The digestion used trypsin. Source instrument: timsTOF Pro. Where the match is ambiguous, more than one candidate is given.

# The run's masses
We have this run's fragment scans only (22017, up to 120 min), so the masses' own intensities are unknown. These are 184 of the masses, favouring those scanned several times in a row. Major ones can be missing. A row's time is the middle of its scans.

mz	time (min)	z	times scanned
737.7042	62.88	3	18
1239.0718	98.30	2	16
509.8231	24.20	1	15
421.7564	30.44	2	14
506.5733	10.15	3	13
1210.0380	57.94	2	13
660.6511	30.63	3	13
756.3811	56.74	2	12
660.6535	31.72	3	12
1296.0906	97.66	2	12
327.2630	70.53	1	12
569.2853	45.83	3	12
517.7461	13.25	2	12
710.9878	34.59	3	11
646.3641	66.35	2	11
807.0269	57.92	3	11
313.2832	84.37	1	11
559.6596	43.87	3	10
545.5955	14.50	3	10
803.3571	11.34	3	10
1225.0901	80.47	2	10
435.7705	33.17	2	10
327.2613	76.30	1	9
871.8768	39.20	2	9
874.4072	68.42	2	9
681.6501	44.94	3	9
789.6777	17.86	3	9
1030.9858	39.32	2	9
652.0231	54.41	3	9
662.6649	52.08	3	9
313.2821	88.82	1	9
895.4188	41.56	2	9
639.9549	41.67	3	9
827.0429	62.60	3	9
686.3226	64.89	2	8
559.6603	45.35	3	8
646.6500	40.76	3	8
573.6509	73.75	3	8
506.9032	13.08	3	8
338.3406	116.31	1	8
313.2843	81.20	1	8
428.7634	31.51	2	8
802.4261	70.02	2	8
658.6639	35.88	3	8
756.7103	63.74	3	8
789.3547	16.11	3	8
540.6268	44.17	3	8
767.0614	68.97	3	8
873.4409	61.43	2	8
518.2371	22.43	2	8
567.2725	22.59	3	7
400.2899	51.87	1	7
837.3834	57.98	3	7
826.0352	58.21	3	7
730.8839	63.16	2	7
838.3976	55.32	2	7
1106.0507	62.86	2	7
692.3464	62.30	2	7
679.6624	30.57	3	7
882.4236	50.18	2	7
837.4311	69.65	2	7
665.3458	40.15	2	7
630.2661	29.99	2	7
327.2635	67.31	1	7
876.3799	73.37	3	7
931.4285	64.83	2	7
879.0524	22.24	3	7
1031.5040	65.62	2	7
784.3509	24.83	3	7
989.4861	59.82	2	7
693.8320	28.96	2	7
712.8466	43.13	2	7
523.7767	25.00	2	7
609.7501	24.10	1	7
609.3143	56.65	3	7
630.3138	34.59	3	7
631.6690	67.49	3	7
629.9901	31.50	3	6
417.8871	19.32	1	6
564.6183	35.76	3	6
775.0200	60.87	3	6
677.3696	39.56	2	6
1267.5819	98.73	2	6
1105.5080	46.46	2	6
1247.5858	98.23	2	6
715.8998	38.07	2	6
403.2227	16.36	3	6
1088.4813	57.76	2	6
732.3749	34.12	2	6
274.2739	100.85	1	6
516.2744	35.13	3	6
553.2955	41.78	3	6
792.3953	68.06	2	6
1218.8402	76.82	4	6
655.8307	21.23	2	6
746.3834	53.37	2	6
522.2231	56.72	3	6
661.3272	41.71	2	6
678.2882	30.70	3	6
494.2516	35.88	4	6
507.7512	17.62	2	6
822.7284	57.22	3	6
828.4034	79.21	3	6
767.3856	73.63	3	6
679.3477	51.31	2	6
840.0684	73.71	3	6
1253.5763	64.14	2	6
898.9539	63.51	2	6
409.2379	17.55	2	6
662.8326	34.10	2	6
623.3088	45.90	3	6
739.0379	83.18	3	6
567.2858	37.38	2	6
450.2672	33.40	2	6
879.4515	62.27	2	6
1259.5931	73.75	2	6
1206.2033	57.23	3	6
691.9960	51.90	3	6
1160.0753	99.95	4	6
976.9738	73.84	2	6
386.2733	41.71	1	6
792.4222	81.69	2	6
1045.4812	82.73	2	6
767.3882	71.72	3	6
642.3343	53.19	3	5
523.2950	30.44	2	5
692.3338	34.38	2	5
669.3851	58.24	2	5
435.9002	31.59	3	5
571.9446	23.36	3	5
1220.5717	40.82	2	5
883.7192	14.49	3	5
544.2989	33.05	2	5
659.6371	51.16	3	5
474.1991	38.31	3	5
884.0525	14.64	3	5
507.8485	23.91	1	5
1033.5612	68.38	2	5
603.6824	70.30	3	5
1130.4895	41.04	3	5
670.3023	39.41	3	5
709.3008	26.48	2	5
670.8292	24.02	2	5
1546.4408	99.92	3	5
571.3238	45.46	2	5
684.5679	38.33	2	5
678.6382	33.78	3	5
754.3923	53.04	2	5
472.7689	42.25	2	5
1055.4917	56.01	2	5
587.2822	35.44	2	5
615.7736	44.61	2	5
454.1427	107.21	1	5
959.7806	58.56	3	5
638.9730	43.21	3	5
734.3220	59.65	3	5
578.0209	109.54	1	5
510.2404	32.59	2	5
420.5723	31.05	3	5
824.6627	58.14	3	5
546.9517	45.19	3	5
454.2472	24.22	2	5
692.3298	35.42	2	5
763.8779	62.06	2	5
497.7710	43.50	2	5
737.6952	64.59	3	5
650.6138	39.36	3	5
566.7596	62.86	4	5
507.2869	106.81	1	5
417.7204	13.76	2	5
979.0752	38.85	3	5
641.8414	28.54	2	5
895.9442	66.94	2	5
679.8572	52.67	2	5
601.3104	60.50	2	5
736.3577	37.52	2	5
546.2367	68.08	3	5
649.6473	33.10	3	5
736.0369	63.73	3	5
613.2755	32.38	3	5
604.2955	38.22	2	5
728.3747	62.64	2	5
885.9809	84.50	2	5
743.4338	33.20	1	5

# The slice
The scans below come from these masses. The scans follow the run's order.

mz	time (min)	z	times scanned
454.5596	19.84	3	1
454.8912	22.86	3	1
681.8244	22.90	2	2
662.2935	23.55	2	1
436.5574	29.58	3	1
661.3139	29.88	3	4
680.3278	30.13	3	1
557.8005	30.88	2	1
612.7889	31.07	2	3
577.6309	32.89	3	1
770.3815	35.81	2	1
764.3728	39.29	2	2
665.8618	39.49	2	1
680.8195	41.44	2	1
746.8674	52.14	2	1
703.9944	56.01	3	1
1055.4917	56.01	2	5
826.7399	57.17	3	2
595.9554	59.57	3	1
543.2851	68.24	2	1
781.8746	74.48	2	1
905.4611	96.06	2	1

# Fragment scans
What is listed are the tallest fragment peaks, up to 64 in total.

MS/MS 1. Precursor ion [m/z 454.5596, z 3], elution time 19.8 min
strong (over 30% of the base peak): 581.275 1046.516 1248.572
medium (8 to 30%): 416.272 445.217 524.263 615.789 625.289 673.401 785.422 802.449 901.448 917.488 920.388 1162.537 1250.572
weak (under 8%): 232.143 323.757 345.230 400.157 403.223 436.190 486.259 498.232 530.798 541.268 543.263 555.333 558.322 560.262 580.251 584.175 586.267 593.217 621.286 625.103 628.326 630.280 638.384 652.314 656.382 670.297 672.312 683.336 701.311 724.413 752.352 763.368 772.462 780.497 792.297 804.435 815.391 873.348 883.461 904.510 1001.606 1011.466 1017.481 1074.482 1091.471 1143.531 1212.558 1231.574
Call: ISDEDETRAIGR 0.99
Peak labels:
y2 +GR 232.143
y3 +I 345.230
y6 +TRA 673.401
y7 +E 802.449
y8 +D 917.488
y9 +E 1046.516
y10++ +D 581.275
y11 +S 1248.572
y5-NH3 555.333
y6-NH3 656.382
y7-NH3 785.422
y10-H2O 1143.531
y11-NH3 1231.574
y11-H2O++ 615.789

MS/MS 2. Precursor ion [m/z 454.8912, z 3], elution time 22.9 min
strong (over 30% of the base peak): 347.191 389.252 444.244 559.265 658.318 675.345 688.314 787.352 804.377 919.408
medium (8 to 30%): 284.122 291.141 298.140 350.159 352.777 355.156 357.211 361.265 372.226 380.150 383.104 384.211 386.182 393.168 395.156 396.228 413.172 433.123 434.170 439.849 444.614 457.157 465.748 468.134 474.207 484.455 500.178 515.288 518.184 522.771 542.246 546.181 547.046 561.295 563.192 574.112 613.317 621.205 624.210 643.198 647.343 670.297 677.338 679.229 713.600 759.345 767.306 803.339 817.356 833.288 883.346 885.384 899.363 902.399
Call: KLFGNDEDPAEK 0.99
Peak labels:
y3 +AEK 347.191
y4 +P 444.244
y5 +D 559.265
y6 +E 688.314
y7 +D 803.339
b3 +KLF 389.252
b6 +GND 675.345
b7 +E 804.377
b8 +D 919.408
y5-NH3 542.246
y6-H2O 670.297
y7-H2O++ 393.168
y8-H2O 899.363
b3-NH3 372.226
b6-NH3 658.318
b7-NH3 787.352
b8-NH3 902.399
a3 361.265
int DPA 284.122
int PAE 298.140
int DEDP 457.157

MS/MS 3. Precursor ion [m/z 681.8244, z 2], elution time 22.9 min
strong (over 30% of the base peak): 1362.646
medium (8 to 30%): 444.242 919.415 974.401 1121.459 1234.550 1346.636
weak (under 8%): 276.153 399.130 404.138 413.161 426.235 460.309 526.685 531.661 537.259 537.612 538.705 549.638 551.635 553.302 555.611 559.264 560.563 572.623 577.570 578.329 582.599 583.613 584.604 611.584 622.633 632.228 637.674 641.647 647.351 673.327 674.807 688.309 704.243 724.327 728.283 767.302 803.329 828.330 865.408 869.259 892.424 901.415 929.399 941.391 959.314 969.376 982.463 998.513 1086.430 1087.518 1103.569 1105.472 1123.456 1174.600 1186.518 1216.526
The same neutral mass as scan 2, at another charge and at about the same time. Recurring here: that scan's b8, y4, y5, y6 and y7.
Call: KLFGNDEDPAEK 0.99
Peak labels:
y2 +EK 276.153
y4 +PA 444.242
y5 +D 559.264
y6 +E 688.309
y7 +D 803.329
y9 +GN 974.401
y10 +F 1121.459
y11 +L 1234.550
b8 919.415
b10 +PA 1087.518
b11 +E 1216.526
y4-H2O 426.235
b8-H2O 901.415
precursor-NH3++ 673.327
precursor 1362.646
int EDPA 413.161

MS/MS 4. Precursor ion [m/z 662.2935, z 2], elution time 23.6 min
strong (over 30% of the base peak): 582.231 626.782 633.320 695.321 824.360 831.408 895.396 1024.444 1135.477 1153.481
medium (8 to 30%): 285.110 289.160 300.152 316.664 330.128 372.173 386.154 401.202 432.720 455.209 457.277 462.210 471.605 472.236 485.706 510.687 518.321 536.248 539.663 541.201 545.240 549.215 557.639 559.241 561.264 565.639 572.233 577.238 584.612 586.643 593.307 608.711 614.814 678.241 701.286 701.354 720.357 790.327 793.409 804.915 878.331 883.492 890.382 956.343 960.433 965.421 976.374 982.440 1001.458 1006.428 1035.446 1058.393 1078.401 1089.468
Call: AVEEAELM[+15.9949]AGC[+57.0215]K 0.99
Peak labels:
y5 582.231
y6 +L 695.321
y7 +E 824.360
y8 +A 895.396
y9 +E 1024.444
y10 +E 1153.481
y10++ 577.238
y11++ +V 626.782
b3 +AVE 300.152
b9 960.433
y9-H2O 1006.428
y10-H2O 1135.477
int EEA 330.128

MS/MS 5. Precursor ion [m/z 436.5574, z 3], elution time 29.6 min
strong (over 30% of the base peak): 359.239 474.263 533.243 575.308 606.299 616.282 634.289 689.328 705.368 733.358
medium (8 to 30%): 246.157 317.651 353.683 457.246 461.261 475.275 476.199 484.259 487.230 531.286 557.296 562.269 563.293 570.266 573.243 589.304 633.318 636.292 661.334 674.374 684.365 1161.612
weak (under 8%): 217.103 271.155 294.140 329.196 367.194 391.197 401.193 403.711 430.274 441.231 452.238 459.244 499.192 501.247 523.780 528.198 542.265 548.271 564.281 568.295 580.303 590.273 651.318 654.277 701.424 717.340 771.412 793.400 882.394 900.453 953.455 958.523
Call: FNRDTVTDIAR 0.99
Peak labels:
y2 +AR 246.157
y3 +I 359.239
y4 +D 474.263
y5 +T 575.308
y6 +V 674.374
y9++ +RDT 523.780
b4 533.243
b5 +T 634.289
b5++ 317.651
b6 +V 733.358
y4-NH3 457.246
y5-H2O 557.296
b3-NH3 401.193
b5-H2O 616.282
a5 606.299
a6 705.368

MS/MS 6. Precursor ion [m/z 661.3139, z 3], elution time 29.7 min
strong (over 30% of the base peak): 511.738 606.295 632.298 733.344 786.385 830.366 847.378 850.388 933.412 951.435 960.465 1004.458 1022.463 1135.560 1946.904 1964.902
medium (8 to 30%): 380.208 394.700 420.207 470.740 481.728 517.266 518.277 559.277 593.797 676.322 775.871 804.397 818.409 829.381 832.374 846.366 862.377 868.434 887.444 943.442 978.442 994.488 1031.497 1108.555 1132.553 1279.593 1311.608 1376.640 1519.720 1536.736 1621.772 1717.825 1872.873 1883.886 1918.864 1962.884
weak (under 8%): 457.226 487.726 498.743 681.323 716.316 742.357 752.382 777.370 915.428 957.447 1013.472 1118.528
Call: AQRYSPM[+15.9949]TAINTDNVER 0.98
Peak labels:
y4 517.266
y5 +D 632.298
y6 +T 733.344
y7 +N 847.378
y8 +I 960.465
y9 +A 1031.497
y10 +T 1132.553
y11 +M[+15.9949] 1279.593
y12 +P 1376.640
b5 606.295
b7 +PM[+15.9949] 850.388
b8 +T 951.435
b9 +A 1022.463
b9++ 511.738
b10 +I 1135.560
y6-NH3 716.316
y7-H2O 829.381
y7-NH3 830.366
y8-NH3 943.442
b7-CH4SO 786.385
b7-H2O 832.374
b8-H2O 933.412
b9-H2O 1004.458
b10-NH3 1118.528
b10-H2O++ 559.277

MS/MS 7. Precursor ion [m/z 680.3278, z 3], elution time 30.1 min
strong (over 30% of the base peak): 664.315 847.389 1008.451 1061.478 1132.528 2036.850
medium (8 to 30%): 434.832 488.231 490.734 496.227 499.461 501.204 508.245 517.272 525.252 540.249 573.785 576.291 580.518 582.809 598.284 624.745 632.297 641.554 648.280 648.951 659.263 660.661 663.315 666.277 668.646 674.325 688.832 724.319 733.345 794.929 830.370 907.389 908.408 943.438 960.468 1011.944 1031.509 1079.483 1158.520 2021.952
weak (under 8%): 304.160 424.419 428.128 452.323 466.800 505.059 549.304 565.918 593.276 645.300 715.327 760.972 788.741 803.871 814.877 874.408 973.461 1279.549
Relative to scan 6, the neutral mass is about 57.04 Da heavier. The peaks in common include scan 6's y4, y5, y6, y7, y8 and y9. Shifted by that mass, divided by the ion's charge: that scan's b9 to 1079.483, b9++ to 540.249.
Call: [+57.0215]-AQRYSPM[+15.9949]TAINTDNVER 0.70
Peak labels:
y2 +ER 304.160
y4 +NV 517.272
y5 +D 632.297
y6 +T 733.345
y7 +N 847.389
y8 +I 960.468
y9 +A 1031.509
y12++ +PM[+15.9949]T 688.832
b4 576.291
b5 +S 663.315
b8 +PM[+15.9949]T 1008.451
b9 +A 1079.483
b9++ 540.249
y6-H2O 715.327
y7-NH3 830.370
y8-NH3 943.438
b5-H2O 645.300
b9-H2O 1061.478
precursor-H2O+++ 674.325

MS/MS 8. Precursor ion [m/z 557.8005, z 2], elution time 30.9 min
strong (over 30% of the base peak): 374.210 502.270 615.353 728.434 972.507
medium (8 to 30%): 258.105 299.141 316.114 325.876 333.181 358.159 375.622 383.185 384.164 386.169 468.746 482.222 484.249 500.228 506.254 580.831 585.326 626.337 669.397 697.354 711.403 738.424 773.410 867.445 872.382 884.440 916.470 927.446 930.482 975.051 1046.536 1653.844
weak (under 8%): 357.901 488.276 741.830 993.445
Call: AADELLQQAR 0.99
Peak labels:
y3 +QAR 374.210
y4 +Q 502.270
y5 +L 615.353
y6 +L 728.434
y8 +DE 972.507
b3 +AAD 258.105
b5 +EL 500.228
y6-NH3 711.403
b5-H2O 482.222
int DEL 358.159

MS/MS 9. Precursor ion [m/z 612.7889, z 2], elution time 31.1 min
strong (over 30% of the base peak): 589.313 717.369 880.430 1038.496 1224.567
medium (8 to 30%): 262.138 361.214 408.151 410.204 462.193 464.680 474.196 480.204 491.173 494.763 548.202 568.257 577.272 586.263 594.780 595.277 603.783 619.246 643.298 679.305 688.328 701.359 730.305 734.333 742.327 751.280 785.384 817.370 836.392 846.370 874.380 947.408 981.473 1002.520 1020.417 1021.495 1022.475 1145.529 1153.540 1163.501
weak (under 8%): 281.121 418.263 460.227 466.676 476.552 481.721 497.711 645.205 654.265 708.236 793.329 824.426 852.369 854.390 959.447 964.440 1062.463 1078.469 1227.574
Call: no peptide assigned

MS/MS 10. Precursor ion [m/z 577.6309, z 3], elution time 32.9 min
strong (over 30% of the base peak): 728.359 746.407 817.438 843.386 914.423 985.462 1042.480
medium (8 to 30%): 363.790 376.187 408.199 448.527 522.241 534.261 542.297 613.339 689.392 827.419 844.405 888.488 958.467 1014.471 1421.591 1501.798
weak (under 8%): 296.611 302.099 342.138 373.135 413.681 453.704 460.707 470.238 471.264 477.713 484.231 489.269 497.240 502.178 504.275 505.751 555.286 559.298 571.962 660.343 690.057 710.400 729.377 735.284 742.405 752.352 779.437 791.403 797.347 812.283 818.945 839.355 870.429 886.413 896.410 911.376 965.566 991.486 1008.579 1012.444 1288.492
Call: RINSAADDAAGLSISNR 0.99
Peak labels:
y3 +SNR 376.187
y4 +I 489.269
y6 +LS 689.392
y7 +G 746.407
y8 +A 817.438
y9 +A 888.488
b4 471.264
b5 +A 542.297
b6 +A 613.339
b7 +D 728.359
b8 +D 843.386
b9 +A 914.423
b10 +A 985.462
b11 +G 1042.480
y7-NH3 729.377
b8-NH3++ 413.681
b9-H2O 896.410
b10-H2O++ 484.231
precursor-NH3+++ 571.962

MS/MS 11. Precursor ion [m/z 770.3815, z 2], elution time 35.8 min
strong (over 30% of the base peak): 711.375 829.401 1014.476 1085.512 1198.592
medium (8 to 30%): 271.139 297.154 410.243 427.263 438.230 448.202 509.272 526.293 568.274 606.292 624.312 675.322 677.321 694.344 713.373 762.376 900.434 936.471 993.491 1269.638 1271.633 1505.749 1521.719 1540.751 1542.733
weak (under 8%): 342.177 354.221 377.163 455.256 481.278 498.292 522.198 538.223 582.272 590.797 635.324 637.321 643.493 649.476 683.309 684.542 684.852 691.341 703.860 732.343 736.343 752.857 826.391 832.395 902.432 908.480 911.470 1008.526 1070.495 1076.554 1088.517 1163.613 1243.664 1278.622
Call: GNVALANAPGAGVADDK 0.99
Peak labels:
y3 +DDK 377.163
y4 +A 448.202
y7 +AGV 675.322
y8 +G 732.343
y9 +P 829.401
y10 +A 900.434
y11 +N 1014.476
y12 +A 1085.512
y13 +L 1198.592
y14 +A 1269.638
y14++ 635.324
y15++ +V 684.852
b3 +GNV 271.139
b4 +A 342.177
b5 +L 455.256
b6 +A 526.293
b8 +NA 711.375
b11 +PGA 936.471
b12 +G 993.491
b14 +VA 1163.613
b15 +D 1278.622
y13-H2O++ 590.797
b5-NH3 438.230
b6-NH3 509.272
b8-NH3 694.344
a5 427.263
int APGA 297.154

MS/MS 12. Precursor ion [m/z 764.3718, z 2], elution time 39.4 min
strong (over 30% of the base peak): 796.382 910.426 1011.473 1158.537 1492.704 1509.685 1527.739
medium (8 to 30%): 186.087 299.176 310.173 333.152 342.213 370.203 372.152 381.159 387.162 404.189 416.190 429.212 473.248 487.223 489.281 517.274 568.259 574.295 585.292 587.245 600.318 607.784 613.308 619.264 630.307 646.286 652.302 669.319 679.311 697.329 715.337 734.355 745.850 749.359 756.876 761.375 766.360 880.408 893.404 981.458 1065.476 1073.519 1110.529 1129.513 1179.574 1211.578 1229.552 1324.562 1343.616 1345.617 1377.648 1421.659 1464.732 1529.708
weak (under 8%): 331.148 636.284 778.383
Call: ALNAFTNPSTNSYK 0.75
Peak labels:
y2 +YK 310.173
y7 796.382
y8 +N 910.426
y9 +T 1011.473
y10 +F 1158.537
y12 +NA 1343.616
b3 +ALN 299.176
b4 +A 370.203
b5 +F 517.274
y7-H2O 778.383
y8-NH3 893.404
y11-H2O 1211.578
b6-H2O 600.318
b7-NH3 715.337
a4 342.213
a5 489.281
precursor 1527.739
int NA 186.087
int NAF 333.152

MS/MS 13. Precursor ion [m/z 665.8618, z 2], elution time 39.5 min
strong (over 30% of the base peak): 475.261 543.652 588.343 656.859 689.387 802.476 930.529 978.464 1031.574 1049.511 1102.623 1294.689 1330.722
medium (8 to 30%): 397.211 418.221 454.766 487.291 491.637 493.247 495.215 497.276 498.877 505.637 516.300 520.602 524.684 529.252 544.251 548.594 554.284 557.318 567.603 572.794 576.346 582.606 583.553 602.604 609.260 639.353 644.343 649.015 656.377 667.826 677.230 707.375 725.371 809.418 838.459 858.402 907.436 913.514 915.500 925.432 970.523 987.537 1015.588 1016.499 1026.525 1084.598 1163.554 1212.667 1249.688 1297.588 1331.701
Call: EVATQLTLQTAR 0.99
Peak labels:
y4 475.261
y5 +L 588.343
y6 +T 689.387
y7 +L 802.476
y8 +Q 930.529
y9 +T 1031.574
y9++ 516.300
y10 +A 1102.623
b5 529.252
y8-NH3 913.514
y10-H2O 1084.598
b7-H2O 725.371
b8-H2O 838.459
precursor-H2O++ 656.859
precursor 1330.722

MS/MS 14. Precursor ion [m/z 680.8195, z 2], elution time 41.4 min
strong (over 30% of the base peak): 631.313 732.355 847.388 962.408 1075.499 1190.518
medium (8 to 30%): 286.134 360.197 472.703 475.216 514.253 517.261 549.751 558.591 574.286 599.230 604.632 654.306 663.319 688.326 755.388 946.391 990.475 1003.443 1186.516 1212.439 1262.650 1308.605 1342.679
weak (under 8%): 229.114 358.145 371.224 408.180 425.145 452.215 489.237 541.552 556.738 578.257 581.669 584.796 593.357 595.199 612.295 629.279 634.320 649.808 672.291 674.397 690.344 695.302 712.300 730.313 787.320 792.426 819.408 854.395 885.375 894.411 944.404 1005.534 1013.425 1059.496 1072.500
Call: GLDLDDTGVDNAR 0.99
Peak labels:
y3 +NAR 360.197
y4 +D 475.216
y5 +V 574.286
y6 +G 631.313
y7 +T 732.355
y8 +D 847.388
y9 +D 962.408
y10 +L 1075.499
y11 +D 1190.518
b3 +GLD 286.134
b5 +LD 514.253
b6 +D 629.279
b7 +T 730.313
b12 1186.516
y9-H2O 944.404
y9-H2O++ 472.703
b7-H2O 712.300
precursor-NH3++ 672.291

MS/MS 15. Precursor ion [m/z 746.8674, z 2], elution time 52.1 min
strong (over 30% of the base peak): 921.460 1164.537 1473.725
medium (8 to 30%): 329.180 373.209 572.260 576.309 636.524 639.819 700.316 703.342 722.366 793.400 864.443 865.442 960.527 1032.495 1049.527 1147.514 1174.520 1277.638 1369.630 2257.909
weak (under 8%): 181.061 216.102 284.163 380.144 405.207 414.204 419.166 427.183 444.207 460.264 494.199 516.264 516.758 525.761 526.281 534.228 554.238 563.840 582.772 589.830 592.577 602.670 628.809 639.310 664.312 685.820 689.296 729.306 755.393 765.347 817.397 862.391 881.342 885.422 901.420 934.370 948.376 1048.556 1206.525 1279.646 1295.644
Call: SQLDQGAAFDELAK 0.99
Peak labels:
y4 460.264
y6 +FD 722.366
y7 +A 793.400
y8 +A 864.443
y9 +G 921.460
y10 +Q 1049.527
y11 +D 1164.537
y11++ 582.772
y12 +L 1277.638
y12++ 639.310
y13++ +Q 703.342
b2 +SQ 216.102
b3 +L 329.180
b4 +D 444.207
b5 +Q 572.260
b7 +GA 700.316
y10-NH3 1032.495
y10-H2O++ 516.264
y10-NH3++ 516.758
y11-NH3 1147.514
b4-NH3 427.183
b9-NH3 901.420

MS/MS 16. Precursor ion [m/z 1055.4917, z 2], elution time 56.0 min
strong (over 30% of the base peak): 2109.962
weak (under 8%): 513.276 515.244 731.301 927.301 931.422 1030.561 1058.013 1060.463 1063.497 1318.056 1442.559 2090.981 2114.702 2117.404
Call: [-17.0265]-QVGNYGESFDRNVGEGSALK 0.60
Peak labels:
y10 1030.561
b7 731.301

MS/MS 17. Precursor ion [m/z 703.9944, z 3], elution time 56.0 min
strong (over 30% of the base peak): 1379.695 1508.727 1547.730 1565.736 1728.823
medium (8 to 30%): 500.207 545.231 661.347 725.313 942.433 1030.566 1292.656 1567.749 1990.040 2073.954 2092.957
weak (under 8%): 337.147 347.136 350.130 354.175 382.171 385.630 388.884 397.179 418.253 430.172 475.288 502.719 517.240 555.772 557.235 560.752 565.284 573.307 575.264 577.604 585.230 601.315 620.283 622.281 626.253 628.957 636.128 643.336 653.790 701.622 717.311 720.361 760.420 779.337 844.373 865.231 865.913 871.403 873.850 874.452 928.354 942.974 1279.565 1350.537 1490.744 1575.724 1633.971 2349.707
Call: [-17.0265]-QVGNYGESFDRNVGEGSALK 0.99
Peak labels:
y5 475.288
y7 +GE 661.347
y8 +V 760.420
y9 +N 874.452
y10 +R 1030.566
y11++ +D 573.307
y12 +F 1292.656
y13 +S 1379.695
y14 +E 1508.727
y15 +G 1565.736
y16 +Y 1728.823
b4 382.171
b5 +Y 545.231
b13++ 725.313
y7-H2O 643.336
y14-H2O 1490.744
y15-H2O 1547.730
b6-NH3 585.230
a4 354.175
a5 517.240

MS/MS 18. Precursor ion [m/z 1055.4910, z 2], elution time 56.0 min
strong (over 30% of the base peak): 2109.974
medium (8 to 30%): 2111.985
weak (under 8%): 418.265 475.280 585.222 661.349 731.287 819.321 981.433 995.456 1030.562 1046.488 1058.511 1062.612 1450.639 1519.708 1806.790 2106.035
Same neutral mass as scan 17, at another charge and at about the same time. Shared peaks include scan 17's y5, y7 and y10.
Call: [-17.0265]-QVGNYGESFDRNVGEGSALK 0.90
Peak labels:
y4 418.265
y5 +G 475.280
y7 +GE 661.349
y10 +RNV 1030.562
b7 731.287
b6-NH3 585.222
precursor-H2O++ 1046.488
precursor 2109.974

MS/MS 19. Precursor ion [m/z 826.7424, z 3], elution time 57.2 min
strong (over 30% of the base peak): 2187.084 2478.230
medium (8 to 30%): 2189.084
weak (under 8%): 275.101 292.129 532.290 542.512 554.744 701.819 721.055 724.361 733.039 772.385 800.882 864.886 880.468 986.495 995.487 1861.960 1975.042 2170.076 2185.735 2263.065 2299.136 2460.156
Call: YQPNNPSANRDLLDEGTLYVAK 0.60
Peak labels:
y8 880.468
y9 +D 995.487
y17 1861.960
y20 +PNN 2187.084
y21+++ +Q 772.385
b2 +YQ 292.129
y20-NH3 2170.076
b2-NH3 275.101

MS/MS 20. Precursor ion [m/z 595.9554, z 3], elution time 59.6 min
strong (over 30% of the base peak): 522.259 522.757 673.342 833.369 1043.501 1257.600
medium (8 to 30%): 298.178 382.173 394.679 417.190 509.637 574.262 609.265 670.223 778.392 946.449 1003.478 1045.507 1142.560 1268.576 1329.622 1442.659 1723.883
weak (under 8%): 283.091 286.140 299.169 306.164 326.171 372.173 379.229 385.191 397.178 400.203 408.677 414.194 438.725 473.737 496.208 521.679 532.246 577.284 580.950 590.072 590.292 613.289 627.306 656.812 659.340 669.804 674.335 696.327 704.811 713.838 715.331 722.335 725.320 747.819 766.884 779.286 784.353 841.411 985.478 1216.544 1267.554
Call: ETLNADVPLC[+57.0215]VDHFR 0.99
Peak labels:
y4 574.262
y5 +V 673.342
y6 +C[+57.0215] 833.369
y6++ 417.190
y7 +L 946.449
y7++ 473.737
y8 +P 1043.501
y8++ 522.259
y9 +V 1142.560
y10 +D 1257.600
y12 +NA 1442.659
y13++ +L 778.392
y6-NH3++ 408.677
b3-H2O 326.171
precursor-NH3+++ 590.292
int ADV 286.140
int LNA 299.169
int LNAD 414.194

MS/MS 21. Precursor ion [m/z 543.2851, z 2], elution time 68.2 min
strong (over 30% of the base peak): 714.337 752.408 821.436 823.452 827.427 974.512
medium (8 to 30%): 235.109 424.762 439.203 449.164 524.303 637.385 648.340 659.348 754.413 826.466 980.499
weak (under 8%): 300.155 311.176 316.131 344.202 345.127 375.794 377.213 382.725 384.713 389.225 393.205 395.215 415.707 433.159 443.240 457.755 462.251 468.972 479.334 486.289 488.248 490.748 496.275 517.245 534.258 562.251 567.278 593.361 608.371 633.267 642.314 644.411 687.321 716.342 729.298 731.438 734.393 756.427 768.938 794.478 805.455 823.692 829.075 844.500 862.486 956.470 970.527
Call: DFADLITYK 0.90
Peak labels:
y4 524.303
y5 +L 637.385
y6 +D 752.408
y7 +A 823.452
y8 +F 970.527
b4 449.164
b5 +L 562.251
y3-H2O 393.205
y6-H2O 734.393
y7-H2O 805.455
b3-H2O 316.131
a2 235.109
int ADL 300.155

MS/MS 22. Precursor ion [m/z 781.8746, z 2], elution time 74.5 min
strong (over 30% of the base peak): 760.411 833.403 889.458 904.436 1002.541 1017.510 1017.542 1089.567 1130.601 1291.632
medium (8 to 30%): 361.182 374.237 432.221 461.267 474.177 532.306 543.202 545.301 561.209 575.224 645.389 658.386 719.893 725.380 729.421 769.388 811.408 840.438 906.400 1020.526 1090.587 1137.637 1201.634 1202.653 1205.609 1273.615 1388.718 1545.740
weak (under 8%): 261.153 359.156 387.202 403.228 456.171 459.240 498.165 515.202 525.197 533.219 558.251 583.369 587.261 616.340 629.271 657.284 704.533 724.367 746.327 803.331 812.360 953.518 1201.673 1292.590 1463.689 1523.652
Call: DGVSDSLEDLASIGGK 0.99
Peak labels:
y3 +GGK 261.153
y4 +I 374.237
y5 +S 461.267
y6 +A 532.306
y7 +L 645.389
y8 +D 760.411
y9 +E 889.458
y10 +L 1002.541
y11 +S 1089.567
y11++ 545.301
y13 +SD 1291.632
y15++ +GV 724.367
b4 359.156
b5 +D 474.177
b6 +S 561.209
b8 +LE 803.331
y13-H2O 1273.615
b5-H2O 456.171
b6-H2O 543.202
a6 533.219

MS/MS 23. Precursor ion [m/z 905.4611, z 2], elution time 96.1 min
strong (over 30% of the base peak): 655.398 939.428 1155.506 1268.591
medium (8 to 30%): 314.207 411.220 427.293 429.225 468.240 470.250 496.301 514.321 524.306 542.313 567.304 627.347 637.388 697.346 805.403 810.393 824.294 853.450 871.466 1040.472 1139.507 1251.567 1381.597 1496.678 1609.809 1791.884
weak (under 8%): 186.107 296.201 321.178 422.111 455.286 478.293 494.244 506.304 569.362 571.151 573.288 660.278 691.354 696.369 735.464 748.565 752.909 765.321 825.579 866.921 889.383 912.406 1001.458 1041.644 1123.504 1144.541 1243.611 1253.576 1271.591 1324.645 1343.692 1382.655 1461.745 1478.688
Call: SLLDLLDTENEVFSSK 0.99
Peak labels:
y3 +SSK 321.178
y4 +F 468.240
y5 +V 567.304
y6 +E 696.369
y7 +N 810.393
y8 +E 939.428
y9 +T 1040.472
y10 +D 1155.506
y11 +L 1268.591
y12++ +L 691.354
y13 +D 1496.678
y14 +L 1609.809
y14++ 805.403
b3 +SLL 314.207
b4 +D 429.225
b5 +L 542.313
b6 +L 655.398
b8 +DT 871.466
b11 +ENE 1243.611
y11-NH3 1251.567
y13-H2O 1478.688
b3-H2O 296.201
b4-H2O 411.220
b5-H2O 524.306
b6-H2O 637.388
b8-H2O 853.450
b12-H2O 1324.645
a5 514.321
int LLDL 455.286

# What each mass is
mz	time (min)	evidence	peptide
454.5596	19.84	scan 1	ISDEDETRAIGR
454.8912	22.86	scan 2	KLFGNDEDPAEK
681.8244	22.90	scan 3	KLFGNDEDPAEK
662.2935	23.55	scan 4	AVEEAELM[+15.9949]AGC[+57.0215]K
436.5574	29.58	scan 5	FNRDTVTDIAR
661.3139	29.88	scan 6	AQRYSPM[+15.9949]TAINTDNVER
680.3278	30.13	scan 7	[+57.0215]-AQRYSPM[+15.9949]TAINTDNVER (uncertain)
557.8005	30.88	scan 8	AADELLQQAR
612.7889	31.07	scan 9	no label
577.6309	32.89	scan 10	RINSAADDAAGLSISNR
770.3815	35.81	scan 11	GNVALANAPGAGVADDK
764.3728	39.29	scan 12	ALNAFTNPSTNSYK (uncertain)
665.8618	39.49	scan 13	EVATQLTLQTAR
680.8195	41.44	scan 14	GLDLDDTGVDNAR
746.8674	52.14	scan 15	SQLDQGAAFDELAK
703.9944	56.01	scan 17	[-17.0265]-QVGNYGESFDRNVGEGSALK
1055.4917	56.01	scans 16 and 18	[-17.0265]-QVGNYGESFDRNVGEGSALK
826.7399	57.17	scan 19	YQPNNPSANRDLLDEGTLYVAK (uncertain)
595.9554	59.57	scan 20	ETLNADVPLC[+57.0215]VDHFR
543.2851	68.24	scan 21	DFADLITYK
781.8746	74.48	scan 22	DGVSDSLEDLASIGGK
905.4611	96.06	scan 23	SLLDLLDTENEVFSSK